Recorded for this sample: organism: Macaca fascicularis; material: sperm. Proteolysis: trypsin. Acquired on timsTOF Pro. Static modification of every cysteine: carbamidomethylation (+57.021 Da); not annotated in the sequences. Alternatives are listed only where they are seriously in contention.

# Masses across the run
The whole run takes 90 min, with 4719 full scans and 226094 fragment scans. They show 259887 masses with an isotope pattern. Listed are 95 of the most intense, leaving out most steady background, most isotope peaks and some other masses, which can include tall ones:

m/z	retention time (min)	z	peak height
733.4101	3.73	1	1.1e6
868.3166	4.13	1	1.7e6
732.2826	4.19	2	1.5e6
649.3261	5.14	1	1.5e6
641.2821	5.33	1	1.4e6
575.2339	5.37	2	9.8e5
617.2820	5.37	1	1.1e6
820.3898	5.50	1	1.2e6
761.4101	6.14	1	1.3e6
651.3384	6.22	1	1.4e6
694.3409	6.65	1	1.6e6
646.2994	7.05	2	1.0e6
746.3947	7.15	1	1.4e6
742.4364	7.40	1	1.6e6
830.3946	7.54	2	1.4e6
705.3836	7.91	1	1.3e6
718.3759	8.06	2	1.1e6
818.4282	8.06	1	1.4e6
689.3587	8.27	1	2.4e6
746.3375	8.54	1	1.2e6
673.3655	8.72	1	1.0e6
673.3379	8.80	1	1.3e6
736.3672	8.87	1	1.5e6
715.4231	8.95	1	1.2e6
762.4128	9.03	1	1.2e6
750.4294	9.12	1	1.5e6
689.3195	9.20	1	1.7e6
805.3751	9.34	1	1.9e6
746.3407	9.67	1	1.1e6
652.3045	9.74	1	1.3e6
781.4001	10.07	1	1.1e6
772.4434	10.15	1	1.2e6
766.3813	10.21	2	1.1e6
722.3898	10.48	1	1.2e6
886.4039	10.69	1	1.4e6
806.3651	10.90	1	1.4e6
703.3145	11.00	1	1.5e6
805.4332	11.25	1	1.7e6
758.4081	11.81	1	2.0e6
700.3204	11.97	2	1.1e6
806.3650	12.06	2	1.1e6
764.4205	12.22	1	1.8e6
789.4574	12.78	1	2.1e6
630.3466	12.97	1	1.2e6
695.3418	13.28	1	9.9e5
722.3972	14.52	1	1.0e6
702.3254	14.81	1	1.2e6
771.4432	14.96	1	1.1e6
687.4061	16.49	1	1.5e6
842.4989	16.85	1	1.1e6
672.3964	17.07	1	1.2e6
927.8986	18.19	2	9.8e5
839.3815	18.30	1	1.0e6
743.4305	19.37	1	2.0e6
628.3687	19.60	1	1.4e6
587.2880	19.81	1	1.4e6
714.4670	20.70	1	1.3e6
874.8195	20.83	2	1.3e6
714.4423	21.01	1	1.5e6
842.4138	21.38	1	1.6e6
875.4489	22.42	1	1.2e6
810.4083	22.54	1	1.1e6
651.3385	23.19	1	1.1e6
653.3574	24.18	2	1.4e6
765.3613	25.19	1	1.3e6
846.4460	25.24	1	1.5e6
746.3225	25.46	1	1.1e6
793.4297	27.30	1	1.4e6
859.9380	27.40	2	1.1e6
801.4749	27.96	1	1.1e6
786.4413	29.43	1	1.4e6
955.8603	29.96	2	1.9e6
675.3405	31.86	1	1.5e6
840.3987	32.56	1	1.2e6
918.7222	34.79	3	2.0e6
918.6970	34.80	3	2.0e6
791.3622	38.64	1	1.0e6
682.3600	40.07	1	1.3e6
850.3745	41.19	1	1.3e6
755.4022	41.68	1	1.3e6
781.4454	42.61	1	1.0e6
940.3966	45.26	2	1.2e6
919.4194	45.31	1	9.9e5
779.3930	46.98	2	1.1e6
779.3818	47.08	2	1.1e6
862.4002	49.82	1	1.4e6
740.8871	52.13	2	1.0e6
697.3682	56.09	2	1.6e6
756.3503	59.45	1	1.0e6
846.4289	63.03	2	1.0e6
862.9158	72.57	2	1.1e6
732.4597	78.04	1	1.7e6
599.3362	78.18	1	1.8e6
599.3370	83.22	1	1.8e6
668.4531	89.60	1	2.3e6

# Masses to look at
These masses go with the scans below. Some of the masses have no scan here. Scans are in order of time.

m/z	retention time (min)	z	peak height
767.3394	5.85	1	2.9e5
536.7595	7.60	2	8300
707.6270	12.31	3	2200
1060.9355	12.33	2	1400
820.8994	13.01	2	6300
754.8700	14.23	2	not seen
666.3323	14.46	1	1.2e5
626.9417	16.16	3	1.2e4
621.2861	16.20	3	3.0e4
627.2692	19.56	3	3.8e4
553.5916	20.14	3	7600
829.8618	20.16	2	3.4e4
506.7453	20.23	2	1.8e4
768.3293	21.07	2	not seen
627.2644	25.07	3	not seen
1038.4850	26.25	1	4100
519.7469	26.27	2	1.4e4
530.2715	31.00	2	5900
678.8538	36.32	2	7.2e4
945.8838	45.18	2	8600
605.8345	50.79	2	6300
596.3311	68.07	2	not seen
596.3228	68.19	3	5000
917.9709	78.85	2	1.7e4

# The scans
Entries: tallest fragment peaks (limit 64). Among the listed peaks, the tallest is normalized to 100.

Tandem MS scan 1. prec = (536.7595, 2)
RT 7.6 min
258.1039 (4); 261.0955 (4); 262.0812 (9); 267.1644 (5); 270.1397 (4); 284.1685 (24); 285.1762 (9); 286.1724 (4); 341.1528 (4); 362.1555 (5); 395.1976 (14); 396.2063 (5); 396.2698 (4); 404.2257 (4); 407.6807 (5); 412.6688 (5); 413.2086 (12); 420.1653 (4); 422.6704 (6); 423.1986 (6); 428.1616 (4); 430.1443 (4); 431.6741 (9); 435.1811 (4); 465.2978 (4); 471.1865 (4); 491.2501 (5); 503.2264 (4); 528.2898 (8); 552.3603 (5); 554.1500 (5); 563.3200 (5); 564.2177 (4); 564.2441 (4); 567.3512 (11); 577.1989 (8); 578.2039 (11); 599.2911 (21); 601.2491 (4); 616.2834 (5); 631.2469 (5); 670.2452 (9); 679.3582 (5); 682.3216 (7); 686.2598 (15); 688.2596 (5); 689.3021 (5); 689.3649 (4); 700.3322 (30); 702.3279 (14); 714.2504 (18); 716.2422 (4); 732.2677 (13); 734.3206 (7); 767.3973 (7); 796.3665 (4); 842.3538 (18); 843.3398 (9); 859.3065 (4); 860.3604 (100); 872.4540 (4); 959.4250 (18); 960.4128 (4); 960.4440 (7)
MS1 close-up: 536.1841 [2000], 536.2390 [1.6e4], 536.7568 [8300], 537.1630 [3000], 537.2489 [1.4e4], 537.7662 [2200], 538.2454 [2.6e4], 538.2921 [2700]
Explained peaks:
284.17 y2+
413.21 y3+
599.29 y4+
700.33 y5+
860.36 y6+
959.43 y7+
395.20 y3-H2O+
682.32 y5-H2O+
842.35 y6-H2O+
843.34 y6-NH3+
262.08 internal CT
577.20 internal CTWE
Best hit: LVCTWEHK
Match confidence: very high

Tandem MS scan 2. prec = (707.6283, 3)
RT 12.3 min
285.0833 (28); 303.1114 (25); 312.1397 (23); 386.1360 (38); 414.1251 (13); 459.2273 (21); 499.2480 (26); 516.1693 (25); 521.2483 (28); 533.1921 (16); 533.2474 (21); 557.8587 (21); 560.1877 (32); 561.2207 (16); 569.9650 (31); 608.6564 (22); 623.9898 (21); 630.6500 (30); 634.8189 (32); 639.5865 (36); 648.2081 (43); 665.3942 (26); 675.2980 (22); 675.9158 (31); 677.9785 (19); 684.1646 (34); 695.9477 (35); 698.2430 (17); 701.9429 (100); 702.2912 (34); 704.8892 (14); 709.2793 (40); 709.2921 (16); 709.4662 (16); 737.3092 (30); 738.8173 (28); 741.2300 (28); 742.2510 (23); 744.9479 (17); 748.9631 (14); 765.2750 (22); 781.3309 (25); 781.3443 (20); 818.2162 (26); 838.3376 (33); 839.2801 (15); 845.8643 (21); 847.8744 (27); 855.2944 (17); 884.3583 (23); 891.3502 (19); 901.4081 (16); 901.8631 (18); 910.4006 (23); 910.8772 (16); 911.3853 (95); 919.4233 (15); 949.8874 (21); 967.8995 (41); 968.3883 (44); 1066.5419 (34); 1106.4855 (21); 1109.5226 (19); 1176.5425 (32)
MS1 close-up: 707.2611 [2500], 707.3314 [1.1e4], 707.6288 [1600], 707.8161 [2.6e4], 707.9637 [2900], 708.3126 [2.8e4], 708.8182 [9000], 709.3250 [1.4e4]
Explained peaks:
533.25 y4+
919.42 y7+
1176.54 y10+
781.34 y14++
845.86 y15++
910.40 y16++
967.90 y17++
560.19 b4+
901.41 y7-H2O+
737.31 y13-NH3++
901.86 y16-NH3++
742.25 b6-NH3+
701.94 p-NH3+++
Best hit: WDEEAQDAAGEEEKEQEK
Match confidence: high

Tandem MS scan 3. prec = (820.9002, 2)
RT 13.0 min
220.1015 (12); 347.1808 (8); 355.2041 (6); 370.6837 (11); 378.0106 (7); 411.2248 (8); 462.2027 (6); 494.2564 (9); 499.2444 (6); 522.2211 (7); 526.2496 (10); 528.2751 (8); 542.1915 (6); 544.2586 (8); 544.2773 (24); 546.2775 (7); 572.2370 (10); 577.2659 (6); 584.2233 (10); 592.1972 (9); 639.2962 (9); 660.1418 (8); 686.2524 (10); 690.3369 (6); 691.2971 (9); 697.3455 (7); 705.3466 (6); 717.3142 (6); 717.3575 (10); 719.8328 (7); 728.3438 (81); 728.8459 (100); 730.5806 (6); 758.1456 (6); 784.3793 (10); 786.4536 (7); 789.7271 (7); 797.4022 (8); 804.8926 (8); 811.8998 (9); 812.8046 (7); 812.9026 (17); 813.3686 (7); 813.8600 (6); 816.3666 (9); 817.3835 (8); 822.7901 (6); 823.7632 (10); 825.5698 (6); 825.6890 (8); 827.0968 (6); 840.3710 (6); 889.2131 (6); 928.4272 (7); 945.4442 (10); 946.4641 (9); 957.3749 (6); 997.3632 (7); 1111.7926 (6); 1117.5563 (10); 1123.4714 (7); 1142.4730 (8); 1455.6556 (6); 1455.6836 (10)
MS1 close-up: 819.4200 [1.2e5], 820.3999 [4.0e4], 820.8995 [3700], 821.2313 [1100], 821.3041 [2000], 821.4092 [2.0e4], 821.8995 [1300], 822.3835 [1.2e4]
Explained peaks:
544.28 y6+
817.38 y8+
945.44 y9+
1455.68 y15+
728.34 y15++
411.22 b5+
526.25 b6+
928.43 y9-NH3+
719.83 y15-NH3++
811.90 p-H2O++
728.85 y15++ iso1
Best hit: GKPGADAVQSWGSGPAR
Match confidence: high

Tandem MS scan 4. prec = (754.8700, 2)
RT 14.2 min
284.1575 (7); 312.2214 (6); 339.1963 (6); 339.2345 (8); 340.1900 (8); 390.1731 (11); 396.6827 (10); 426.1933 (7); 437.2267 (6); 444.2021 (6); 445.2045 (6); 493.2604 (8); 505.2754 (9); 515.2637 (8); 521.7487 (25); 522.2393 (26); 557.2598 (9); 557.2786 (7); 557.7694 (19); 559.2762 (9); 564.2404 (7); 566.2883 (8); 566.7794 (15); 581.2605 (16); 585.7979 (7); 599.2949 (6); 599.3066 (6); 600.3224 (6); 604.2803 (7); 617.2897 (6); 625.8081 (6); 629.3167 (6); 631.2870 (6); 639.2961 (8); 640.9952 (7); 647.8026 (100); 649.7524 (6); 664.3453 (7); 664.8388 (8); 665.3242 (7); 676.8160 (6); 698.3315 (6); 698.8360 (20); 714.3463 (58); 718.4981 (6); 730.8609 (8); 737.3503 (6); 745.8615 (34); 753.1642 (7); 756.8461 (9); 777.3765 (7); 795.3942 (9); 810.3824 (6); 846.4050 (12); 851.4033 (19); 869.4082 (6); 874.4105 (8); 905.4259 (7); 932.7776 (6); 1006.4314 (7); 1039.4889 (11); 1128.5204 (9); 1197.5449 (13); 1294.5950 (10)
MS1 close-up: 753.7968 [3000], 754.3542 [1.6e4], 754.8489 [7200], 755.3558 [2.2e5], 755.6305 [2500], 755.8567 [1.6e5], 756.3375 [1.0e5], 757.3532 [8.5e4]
Explained peaks:
390.17 y3+
617.29 y5+
714.35 y6+
851.40 y7+
1039.49 y9+
1197.54 y11+
599.29 y11++
1294.60 y12+
647.80 y12++
698.33 y13++
557.28 b6+
795.39 b8+
664.35 b13++
639.30 y12-NH3++
777.38 b8-H2O+
745.86 p-H2O++
444.20 internal PASST
581.26 internal PASSTH
Best hit: LTPASSTHPNLHAY
Match confidence: very high

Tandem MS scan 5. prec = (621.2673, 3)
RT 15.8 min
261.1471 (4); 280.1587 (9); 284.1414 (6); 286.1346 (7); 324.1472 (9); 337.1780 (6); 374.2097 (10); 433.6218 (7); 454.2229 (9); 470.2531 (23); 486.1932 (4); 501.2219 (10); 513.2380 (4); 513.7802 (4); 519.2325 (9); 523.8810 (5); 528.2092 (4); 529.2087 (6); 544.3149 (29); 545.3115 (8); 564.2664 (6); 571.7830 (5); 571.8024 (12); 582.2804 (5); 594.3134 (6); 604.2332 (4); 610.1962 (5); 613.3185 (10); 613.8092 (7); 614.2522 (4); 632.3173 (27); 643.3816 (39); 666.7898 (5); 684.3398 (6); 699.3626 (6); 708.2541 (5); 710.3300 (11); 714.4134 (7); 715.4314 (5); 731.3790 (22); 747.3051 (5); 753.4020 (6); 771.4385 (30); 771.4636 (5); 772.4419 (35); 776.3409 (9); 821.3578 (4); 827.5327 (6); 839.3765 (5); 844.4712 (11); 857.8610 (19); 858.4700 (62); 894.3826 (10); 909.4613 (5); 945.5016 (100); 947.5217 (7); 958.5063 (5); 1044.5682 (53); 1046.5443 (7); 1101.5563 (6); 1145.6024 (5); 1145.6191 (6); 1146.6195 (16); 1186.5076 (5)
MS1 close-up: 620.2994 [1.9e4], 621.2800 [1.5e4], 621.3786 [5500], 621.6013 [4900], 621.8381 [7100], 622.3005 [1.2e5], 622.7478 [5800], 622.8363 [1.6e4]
Explained peaks:
470.25 y4+
710.33 y6+
839.38 y7+
1186.51 y10+
776.34 y13++
857.86 y14++
747.31 b6+
894.38 b7+
582.28 y5-NH3+
821.36 y7-H2O+
Best hit: FYNNHAFEEQ(-17.03)EPPEK
Match confidence: very low

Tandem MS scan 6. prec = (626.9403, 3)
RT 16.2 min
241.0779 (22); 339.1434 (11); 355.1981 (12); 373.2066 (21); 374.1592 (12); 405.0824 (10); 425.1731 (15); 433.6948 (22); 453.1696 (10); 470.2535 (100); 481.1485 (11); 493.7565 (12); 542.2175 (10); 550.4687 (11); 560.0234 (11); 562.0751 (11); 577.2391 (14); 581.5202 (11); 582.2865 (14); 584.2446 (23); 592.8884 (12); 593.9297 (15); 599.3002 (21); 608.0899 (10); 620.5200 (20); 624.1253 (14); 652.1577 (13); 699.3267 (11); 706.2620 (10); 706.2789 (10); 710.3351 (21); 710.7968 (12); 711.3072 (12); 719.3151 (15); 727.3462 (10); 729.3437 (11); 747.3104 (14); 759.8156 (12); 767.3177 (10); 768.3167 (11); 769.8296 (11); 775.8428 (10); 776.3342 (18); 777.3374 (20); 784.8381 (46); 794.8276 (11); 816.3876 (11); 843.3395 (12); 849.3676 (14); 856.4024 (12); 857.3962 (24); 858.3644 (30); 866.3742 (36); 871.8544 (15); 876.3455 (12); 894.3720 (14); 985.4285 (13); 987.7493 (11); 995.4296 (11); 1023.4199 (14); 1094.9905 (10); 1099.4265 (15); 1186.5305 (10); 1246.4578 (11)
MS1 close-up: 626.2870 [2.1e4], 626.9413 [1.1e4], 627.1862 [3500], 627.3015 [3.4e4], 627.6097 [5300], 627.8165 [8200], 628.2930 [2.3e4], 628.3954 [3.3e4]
Explained peaks:
373.21 y3+
470.25 y4+
599.30 y5+
727.35 y6+
856.40 y7+
985.43 y8+
784.84 y13++
866.37 y14++
425.17 b3+
747.31 b6+
374.16 b6++
894.37 b7+
1023.42 b8+
355.20 y3-H2O+
582.29 y5-NH3+
710.34 y6-NH3+
1186.53 y10-NH3+
719.32 y12-NH3++
775.84 y13-H2O++
776.33 y13-NH3++
858.36 b14-NH3++
995.43 a8+
Best hit: FYNNHAFEEQEPPEK
Match confidence: very high

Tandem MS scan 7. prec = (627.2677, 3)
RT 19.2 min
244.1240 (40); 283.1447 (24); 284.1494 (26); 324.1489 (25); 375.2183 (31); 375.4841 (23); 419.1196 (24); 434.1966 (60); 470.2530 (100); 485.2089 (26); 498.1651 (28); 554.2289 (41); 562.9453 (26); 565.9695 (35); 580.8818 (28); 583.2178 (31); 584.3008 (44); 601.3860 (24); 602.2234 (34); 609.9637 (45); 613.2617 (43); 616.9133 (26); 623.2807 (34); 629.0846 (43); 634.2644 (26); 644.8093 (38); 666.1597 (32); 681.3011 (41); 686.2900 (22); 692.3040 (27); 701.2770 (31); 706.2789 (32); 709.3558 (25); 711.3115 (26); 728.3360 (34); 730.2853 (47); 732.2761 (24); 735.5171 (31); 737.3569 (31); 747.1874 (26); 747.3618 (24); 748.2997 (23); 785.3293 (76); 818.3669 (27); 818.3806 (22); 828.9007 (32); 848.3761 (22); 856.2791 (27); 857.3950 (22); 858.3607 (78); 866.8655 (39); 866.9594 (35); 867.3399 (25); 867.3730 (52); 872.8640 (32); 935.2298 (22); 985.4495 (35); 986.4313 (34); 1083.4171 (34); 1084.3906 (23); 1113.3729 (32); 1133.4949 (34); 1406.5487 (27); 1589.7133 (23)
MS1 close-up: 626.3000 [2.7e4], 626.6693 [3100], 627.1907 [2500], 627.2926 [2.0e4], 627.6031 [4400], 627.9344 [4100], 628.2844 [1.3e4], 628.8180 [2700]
Relative to scan 6, the neutral mass is about 0.98 Da heavier. Recurring here: scan 6's y4+. Shifted by that mass, divided by the ion's charge: that scan's y6+ to 728.34, y7+ to 857.40, y8+ to 986.43, y13++ to 785.33, y14++ to 866.87.
Explained peaks:
470.25 y4+
728.34 y6+
857.40 y7+
986.43 y8+
1133.49 y9+
785.33 y13++
866.87 y14++
867.37 b14++
711.31 y6-NH3+
485.21 y8-NH3++
730.29 b6-NH3+
858.36 b14-H2O++
283.14 a2+
Best hit: FYNNHAFEEQ(+0.98)EPPEK
Match confidence: moderate
Alternative assignments: FYNN(+0.98)HAFEEQEPPEK, very low; FYN(+0.98)NHAFEEQEPPEK, very low

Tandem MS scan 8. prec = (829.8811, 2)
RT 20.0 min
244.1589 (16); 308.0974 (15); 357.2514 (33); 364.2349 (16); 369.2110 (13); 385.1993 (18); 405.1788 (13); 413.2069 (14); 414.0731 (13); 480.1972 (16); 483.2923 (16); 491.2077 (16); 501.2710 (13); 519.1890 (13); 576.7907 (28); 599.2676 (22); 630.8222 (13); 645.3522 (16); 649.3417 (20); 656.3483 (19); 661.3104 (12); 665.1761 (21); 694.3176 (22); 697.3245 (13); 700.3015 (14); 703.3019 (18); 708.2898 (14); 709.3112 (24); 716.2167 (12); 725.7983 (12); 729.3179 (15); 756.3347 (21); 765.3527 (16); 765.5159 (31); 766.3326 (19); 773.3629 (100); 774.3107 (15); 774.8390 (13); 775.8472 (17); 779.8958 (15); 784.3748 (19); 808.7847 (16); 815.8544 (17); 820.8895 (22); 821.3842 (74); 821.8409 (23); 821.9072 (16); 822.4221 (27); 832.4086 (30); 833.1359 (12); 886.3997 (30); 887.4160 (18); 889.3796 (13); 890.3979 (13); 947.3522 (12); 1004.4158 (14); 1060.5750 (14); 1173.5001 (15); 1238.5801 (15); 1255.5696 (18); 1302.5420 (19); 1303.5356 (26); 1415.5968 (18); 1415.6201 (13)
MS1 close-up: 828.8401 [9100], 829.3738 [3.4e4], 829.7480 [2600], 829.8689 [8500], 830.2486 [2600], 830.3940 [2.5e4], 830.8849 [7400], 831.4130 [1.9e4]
Explained peaks:
244.16 y2+
656.35 y6+
886.40 y8+
1238.58 y11+
308.10 b2+
773.36 b6+
1302.54 b11+
1415.62 b12+
756.33 b6-NH3+
820.89 p-H2O++
821.38 p-NH3++
1303.54 b11+ iso1
Best hit: CFLSHKDDSPDLPK
Match confidence: low

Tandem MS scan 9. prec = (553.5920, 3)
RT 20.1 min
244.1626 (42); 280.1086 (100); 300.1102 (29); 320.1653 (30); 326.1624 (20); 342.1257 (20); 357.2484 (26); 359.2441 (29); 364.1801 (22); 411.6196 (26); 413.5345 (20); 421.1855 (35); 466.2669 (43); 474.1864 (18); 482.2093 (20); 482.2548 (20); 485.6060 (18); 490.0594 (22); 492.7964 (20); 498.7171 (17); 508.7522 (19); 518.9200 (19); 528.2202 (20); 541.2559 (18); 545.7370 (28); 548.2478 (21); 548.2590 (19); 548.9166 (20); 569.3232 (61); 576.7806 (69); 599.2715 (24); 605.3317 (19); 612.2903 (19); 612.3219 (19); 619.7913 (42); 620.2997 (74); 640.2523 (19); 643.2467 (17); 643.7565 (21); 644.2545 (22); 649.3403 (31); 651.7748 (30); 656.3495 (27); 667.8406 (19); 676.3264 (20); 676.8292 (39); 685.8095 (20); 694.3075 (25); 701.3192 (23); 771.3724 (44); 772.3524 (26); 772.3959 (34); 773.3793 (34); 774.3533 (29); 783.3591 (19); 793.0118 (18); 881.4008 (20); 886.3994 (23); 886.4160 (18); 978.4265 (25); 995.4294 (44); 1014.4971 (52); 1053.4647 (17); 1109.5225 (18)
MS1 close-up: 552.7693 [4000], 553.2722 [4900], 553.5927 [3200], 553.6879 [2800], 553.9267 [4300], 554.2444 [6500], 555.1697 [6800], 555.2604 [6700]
Explained peaks:
244.16 y2+
357.25 y3+
569.32 y5+
656.35 y6+
771.37 y7+
886.42 y8+
1014.50 y9+
619.79 y11++
413.53 y11+++
421.19 b3+
773.38 b6+
545.74 b9++
651.77 b11++
320.17 y6-NH3++
667.84 y12-NH3++
643.25 b11-NH3++
280.11 a2+
Best hit: CFLSHKDDSPDLPK
Match confidence: very high

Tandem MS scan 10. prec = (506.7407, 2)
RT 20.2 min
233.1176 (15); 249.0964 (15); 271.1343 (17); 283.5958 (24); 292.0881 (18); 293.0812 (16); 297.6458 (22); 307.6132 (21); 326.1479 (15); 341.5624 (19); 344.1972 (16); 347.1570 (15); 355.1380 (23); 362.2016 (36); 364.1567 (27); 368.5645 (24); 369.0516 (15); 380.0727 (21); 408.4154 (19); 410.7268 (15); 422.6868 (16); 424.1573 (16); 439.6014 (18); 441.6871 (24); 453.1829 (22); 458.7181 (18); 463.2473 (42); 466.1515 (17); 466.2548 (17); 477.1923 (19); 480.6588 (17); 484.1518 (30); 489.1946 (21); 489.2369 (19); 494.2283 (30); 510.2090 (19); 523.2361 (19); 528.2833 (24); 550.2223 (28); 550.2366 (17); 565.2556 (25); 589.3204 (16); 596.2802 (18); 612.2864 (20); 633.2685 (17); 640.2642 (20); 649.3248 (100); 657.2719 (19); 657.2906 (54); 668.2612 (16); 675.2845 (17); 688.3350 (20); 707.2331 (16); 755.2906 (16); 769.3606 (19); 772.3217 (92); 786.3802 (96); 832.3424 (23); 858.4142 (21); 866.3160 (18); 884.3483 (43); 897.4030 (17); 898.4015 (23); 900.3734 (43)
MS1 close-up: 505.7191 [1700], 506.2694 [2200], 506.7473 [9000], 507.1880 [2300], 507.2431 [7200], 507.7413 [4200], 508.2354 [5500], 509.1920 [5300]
Explained peaks:
362.20 y3+
463.25 y4+
649.32 y5+
786.38 y6+
364.16 b3+
550.24 b4+
326.15 b5++
344.20 y3-H2O+
769.36 y6-NH3+
897.40 y7-H2O+
898.40 y7-NH3+
633.27 b5-H2O+
453.18 internal EHW
Best hit: PEHWTNTK
Match confidence: high

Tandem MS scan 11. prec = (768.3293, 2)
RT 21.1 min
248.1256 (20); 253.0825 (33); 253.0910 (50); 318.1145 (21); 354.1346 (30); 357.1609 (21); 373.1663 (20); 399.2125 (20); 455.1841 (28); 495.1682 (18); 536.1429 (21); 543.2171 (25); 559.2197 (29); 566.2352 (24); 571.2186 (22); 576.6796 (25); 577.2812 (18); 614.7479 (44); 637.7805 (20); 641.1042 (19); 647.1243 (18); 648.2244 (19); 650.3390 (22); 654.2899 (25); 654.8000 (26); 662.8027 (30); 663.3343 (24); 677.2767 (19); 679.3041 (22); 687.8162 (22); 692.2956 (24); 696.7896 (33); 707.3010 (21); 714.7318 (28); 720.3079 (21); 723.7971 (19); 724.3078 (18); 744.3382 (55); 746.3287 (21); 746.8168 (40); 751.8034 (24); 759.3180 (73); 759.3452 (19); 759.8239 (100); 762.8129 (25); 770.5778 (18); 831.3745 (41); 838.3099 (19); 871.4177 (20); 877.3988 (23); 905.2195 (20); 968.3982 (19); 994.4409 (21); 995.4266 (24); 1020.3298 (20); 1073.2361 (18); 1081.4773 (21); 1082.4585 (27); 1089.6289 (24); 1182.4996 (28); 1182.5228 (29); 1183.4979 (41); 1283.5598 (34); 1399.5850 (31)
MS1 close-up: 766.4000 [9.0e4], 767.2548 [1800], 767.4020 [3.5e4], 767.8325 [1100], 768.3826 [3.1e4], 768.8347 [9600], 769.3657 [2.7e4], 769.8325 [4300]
Explained peaks:
744.34 y5+
831.37 y6+
994.44 y7+
1081.48 y8+
1182.52 y9+
1283.56 y10+
253.09 b2+
354.13 b3+
455.18 b4+
759.32 p-H2O++
759.82 p-NH3++
Best hit: HDTTSYSFYMQR
Match confidence: very high

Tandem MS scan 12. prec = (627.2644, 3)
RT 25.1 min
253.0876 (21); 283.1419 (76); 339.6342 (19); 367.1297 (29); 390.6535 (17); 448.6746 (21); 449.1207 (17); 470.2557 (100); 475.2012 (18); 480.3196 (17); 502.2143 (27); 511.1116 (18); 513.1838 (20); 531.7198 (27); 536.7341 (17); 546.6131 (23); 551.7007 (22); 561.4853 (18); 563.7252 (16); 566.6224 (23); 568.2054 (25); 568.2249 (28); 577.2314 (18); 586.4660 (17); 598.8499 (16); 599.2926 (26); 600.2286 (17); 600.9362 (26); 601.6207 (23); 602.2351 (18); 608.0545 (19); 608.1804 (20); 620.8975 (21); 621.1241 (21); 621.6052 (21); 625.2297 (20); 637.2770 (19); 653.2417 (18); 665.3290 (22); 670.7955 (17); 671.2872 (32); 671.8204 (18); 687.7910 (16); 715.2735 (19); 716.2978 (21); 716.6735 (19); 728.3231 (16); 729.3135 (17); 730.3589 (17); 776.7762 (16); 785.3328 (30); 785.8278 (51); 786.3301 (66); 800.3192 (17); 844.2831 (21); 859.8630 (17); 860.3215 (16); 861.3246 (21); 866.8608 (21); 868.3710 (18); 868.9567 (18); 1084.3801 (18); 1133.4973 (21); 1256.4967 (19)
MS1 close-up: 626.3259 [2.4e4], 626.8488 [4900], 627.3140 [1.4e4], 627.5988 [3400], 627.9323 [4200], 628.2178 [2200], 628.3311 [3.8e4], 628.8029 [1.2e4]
Explained peaks:
470.26 y4+
599.29 y5+
670.80 y11++
728.32 y12++
785.33 y13++
866.86 y14++
577.23 b9++
568.22 b9-H2O++
283.14 a2+
621.61 p-NH3+++
367.13 internal NN(+0.98)H
785.83 y13++ iso1
786.33 y13++ iso2
Best hit: FYNN(+0.98)HAFEEQEPPEK
Match confidence: very low
Alternative assignments: FYNNHAFEEQ(+0.98)EPPEK, very low; FYN(+0.98)NHAFEEQEPPEK, very low

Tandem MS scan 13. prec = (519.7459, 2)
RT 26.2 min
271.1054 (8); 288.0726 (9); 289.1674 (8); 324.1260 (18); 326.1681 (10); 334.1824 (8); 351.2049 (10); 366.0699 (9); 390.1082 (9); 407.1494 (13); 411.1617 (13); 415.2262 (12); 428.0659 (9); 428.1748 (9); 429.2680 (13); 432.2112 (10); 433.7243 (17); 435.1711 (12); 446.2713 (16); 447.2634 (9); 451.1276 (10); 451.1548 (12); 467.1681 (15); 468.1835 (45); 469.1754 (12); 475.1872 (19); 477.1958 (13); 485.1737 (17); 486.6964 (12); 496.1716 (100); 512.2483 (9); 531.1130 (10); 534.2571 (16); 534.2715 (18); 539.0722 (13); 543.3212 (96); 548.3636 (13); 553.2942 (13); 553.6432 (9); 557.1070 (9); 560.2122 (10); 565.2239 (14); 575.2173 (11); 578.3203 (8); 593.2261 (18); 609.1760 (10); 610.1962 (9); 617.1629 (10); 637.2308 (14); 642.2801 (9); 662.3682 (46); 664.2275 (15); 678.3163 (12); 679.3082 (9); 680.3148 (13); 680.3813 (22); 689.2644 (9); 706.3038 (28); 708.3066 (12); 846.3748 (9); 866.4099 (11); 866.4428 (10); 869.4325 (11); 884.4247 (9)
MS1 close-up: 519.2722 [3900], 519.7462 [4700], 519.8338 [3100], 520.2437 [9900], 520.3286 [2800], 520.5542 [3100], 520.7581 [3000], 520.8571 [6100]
Explained peaks:
446.27 y3+
543.32 y4+
680.38 y5+
866.44 y7+
433.72 y7++
496.17 b5+
593.23 b6+
706.30 b7+
575.22 b6-H2O+
678.32 a7+
324.13 internal DAH
Best hit: GDDAHPLWK
Match confidence: very high

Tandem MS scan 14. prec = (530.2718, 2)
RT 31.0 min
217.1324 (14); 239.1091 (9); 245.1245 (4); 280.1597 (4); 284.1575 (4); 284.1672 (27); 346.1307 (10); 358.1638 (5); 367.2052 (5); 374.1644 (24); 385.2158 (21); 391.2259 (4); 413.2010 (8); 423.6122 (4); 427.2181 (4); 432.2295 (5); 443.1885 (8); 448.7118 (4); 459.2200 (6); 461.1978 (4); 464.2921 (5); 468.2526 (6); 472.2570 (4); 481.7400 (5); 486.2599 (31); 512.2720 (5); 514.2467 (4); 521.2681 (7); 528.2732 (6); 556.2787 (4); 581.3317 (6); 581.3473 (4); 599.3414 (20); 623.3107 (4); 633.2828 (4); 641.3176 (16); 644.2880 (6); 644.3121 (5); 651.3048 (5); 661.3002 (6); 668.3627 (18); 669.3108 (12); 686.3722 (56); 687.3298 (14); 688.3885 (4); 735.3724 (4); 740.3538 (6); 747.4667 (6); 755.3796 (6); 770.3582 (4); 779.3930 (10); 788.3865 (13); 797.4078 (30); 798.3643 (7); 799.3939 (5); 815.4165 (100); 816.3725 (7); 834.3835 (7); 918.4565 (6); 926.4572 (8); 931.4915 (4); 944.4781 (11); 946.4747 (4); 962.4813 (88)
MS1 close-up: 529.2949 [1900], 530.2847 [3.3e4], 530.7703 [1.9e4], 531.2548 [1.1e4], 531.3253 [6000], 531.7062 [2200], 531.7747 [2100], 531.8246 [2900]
Explained peaks:
284.17 y2+
385.22 y3+
486.26 y4+
599.34 y5+
686.37 y6+
815.42 y7+
962.48 y8+
481.74 y8++
245.12 b2+
374.16 b3+
461.20 b4+
367.21 y3-H2O+
468.25 y4-H2O+
581.33 y5-H2O+
668.36 y6-H2O+
797.41 y7-H2O+
944.48 y8-H2O+
443.19 b4-H2O+
217.13 a2+
521.27 p-H2O++
239.11 internal TH
Best hit: PFESLTTHK
Match confidence: very high

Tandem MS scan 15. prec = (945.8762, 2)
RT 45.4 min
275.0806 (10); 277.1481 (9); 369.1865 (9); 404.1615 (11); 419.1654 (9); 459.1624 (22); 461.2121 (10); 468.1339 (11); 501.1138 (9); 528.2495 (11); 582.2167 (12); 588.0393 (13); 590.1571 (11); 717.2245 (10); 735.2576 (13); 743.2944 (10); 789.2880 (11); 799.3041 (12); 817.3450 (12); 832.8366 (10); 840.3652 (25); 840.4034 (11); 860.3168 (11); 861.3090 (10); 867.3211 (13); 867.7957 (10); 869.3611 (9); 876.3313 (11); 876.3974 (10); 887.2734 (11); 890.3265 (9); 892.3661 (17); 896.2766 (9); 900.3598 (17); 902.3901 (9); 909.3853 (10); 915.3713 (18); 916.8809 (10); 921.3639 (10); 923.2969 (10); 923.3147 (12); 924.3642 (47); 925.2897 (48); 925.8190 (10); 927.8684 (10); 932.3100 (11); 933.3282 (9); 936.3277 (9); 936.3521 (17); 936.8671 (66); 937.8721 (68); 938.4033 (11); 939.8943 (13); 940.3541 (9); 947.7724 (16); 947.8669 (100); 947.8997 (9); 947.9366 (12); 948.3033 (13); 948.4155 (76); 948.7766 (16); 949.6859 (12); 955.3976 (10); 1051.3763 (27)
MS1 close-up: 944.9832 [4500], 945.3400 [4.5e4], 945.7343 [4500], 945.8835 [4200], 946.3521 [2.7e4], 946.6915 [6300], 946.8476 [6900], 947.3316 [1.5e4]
Explained peaks:
840.40 y6+
459.16 b4+
789.29 b7+
936.35 b8+
1051.38 b9+
938.40 y7-NH3+
936.87 p-H2O++
Best hit: PNSCNTDFDCQEYLK
Match confidence: low

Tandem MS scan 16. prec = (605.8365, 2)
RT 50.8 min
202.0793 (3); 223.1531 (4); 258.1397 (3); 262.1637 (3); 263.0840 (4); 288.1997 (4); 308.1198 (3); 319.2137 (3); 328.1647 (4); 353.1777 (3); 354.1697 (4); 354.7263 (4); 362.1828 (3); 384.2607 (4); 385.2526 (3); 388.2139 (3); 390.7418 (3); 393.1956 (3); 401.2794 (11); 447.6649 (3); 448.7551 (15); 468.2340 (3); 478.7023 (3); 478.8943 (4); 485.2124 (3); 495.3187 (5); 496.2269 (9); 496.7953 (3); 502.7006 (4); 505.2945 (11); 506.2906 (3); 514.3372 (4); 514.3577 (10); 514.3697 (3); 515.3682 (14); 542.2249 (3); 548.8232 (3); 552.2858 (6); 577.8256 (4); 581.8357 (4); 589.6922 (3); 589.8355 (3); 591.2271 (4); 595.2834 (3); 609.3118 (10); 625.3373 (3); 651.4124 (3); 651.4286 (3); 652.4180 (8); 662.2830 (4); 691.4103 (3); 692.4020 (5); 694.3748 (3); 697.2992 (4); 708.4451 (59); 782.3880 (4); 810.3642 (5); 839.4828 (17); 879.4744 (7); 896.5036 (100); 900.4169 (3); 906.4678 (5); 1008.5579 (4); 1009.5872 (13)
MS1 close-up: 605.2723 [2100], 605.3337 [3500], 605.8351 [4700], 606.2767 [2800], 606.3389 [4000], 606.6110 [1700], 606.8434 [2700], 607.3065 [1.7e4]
Explained peaks:
288.20 y2+
401.28 y3+
514.37 y4+
651.43 y5+
708.45 y6+
354.73 y6++
839.48 y7+
896.50 y8+
448.76 y8++
1009.59 y9+
505.29 y9++
202.08 b3+
697.30 b8+
384.26 y3-NH3+
691.41 y6-NH3+
879.47 y8-NH3+
354.17 b5-H2O+
485.21 b6-H2O+
542.22 b7-H2O+
258.14 internal GSL
Best hit: GGSLGMGHLLLR
Match confidence: very high

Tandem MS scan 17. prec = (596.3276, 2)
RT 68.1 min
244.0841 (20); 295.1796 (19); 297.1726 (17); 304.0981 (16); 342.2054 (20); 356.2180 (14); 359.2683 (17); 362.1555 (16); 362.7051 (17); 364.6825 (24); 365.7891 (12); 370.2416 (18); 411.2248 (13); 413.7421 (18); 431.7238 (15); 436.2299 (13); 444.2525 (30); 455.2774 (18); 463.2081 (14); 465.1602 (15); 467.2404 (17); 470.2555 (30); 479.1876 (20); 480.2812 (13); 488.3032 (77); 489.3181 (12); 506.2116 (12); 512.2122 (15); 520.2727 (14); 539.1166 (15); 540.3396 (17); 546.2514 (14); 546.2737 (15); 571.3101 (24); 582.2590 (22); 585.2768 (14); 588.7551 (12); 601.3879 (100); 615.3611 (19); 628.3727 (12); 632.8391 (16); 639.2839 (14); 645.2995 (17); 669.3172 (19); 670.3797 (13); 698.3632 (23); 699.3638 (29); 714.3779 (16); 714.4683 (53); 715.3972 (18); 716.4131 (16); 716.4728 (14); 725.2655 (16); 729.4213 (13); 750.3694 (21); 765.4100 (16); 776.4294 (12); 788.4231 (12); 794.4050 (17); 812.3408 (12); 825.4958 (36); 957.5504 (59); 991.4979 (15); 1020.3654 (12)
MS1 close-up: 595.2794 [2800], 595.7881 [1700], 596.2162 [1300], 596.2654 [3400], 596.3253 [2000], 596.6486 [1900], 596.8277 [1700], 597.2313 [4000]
Explained peaks:
488.30 y4+
601.39 y5+
714.47 y6+
957.55 y8+
825.50 y7-NH3+
470.26 internal DQIL
Best hit: SFDQILEVLK
Match confidence: very high

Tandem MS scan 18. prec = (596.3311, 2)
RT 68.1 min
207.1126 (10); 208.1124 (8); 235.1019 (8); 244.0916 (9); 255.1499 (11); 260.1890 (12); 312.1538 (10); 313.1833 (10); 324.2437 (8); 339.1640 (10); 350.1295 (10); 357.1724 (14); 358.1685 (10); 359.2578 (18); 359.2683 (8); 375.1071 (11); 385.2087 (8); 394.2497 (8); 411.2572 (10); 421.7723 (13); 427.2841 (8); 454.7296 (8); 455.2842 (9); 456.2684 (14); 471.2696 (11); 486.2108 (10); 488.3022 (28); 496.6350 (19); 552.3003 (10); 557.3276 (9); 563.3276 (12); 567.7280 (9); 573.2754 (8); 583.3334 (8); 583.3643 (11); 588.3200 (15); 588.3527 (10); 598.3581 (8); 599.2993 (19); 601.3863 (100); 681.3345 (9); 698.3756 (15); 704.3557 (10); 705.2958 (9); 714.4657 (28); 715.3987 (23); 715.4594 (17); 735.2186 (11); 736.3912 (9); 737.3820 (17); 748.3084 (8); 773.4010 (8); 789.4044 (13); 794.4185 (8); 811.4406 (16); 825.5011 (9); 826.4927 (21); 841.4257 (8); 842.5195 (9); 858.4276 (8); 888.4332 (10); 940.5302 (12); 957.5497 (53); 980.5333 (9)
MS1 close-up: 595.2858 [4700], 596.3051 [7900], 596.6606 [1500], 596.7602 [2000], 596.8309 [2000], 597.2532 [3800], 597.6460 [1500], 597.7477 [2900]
The same precursor as scan 17 and at about the same time. Shared peaks include scan 17's y4+, y5+, y6+ and y8+.
Explained peaks:
260.19 y2+
359.27 y3+
488.30 y4+
601.39 y5+
714.47 y6+
842.52 y7+
421.77 y7++
957.55 y8+
235.10 b2+
350.13 b3+
704.36 b6+
471.27 y4-NH3+
583.36 y5-H2O+
825.50 y7-NH3+
940.53 y8-NH3+
207.11 a2+
357.17 internal DQI
455.28 internal ILEV
Best hit: SFDQILEVLK
Match confidence: very high

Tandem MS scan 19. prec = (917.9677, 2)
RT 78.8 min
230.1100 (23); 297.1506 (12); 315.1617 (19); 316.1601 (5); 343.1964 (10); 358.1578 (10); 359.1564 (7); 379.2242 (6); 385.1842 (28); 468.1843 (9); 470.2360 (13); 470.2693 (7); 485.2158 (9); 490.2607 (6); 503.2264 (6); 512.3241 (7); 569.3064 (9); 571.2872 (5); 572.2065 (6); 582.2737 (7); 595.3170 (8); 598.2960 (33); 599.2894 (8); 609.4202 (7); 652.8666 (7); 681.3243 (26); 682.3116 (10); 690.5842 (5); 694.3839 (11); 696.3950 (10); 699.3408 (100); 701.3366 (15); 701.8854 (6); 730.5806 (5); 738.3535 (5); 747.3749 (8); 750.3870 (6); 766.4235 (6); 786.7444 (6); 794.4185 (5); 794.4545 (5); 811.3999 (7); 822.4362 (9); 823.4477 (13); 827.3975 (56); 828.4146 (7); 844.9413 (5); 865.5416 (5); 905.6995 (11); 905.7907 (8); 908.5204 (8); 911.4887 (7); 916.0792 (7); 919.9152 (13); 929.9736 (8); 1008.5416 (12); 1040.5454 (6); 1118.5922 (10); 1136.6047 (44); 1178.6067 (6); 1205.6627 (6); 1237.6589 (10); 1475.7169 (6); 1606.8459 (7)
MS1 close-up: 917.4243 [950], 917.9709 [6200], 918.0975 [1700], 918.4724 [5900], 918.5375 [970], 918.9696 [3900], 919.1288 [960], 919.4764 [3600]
Explained peaks:
230.11 y2+
343.20 y3+
503.23 y4+
827.40 y7+
1237.66 y11+
315.16 b3+
598.30 b5+
699.34 b6+
1008.54 b9+
1136.60 b10+
485.22 y4-H2O+
297.15 b3-H2O+
681.32 b6-H2O+
682.31 b6-NH3+
1118.59 b10-H2O+
1475.72 b13-NH3+
385.18 internal PWT
595.32 internal PWTPL
694.38 internal PWTPLV
Best hit: NSIPWTPLVQPVCLPN
Match confidence: very high

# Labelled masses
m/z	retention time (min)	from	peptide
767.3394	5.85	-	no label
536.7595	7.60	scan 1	LVCTWEHK
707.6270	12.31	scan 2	WDEEAQDAAGEEEKEQEK
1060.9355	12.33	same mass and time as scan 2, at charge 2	WDEEAQDAAGEEEKEQEK
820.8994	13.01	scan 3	GKPGADAVQSWGSGPAR
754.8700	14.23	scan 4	LTPASSTHPNLHAY
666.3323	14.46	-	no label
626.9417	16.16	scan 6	FYNNHAFEEQEPPEK
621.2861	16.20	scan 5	FYNNHAFEEQ(-17.03)EPPEK (only a guess)
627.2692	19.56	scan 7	FYNNHAFEEQ(+0.98)EPPEK (site uncertain)
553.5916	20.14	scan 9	CFLSHKDDSPDLPK
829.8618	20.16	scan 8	CFLSHKDDSPDLPK (only a guess)
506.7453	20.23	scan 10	PEHWTNTK
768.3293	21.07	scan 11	HDTTSYSFYMQR
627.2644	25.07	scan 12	FYNN(+0.98)HAFEEQEPPEK (only a guess)
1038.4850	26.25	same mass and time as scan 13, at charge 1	GDDAHPLWK
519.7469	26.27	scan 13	GDDAHPLWK
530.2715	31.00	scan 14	PFESLTTHK
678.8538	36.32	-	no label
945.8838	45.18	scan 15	PNSCNTDFDCQEYLK (only a guess)
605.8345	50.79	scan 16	GGSLGMGHLLLR
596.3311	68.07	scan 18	SFDQILEVLK
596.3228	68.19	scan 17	SFDQILEVLK
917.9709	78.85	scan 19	NSIPWTPLVQPVCLPN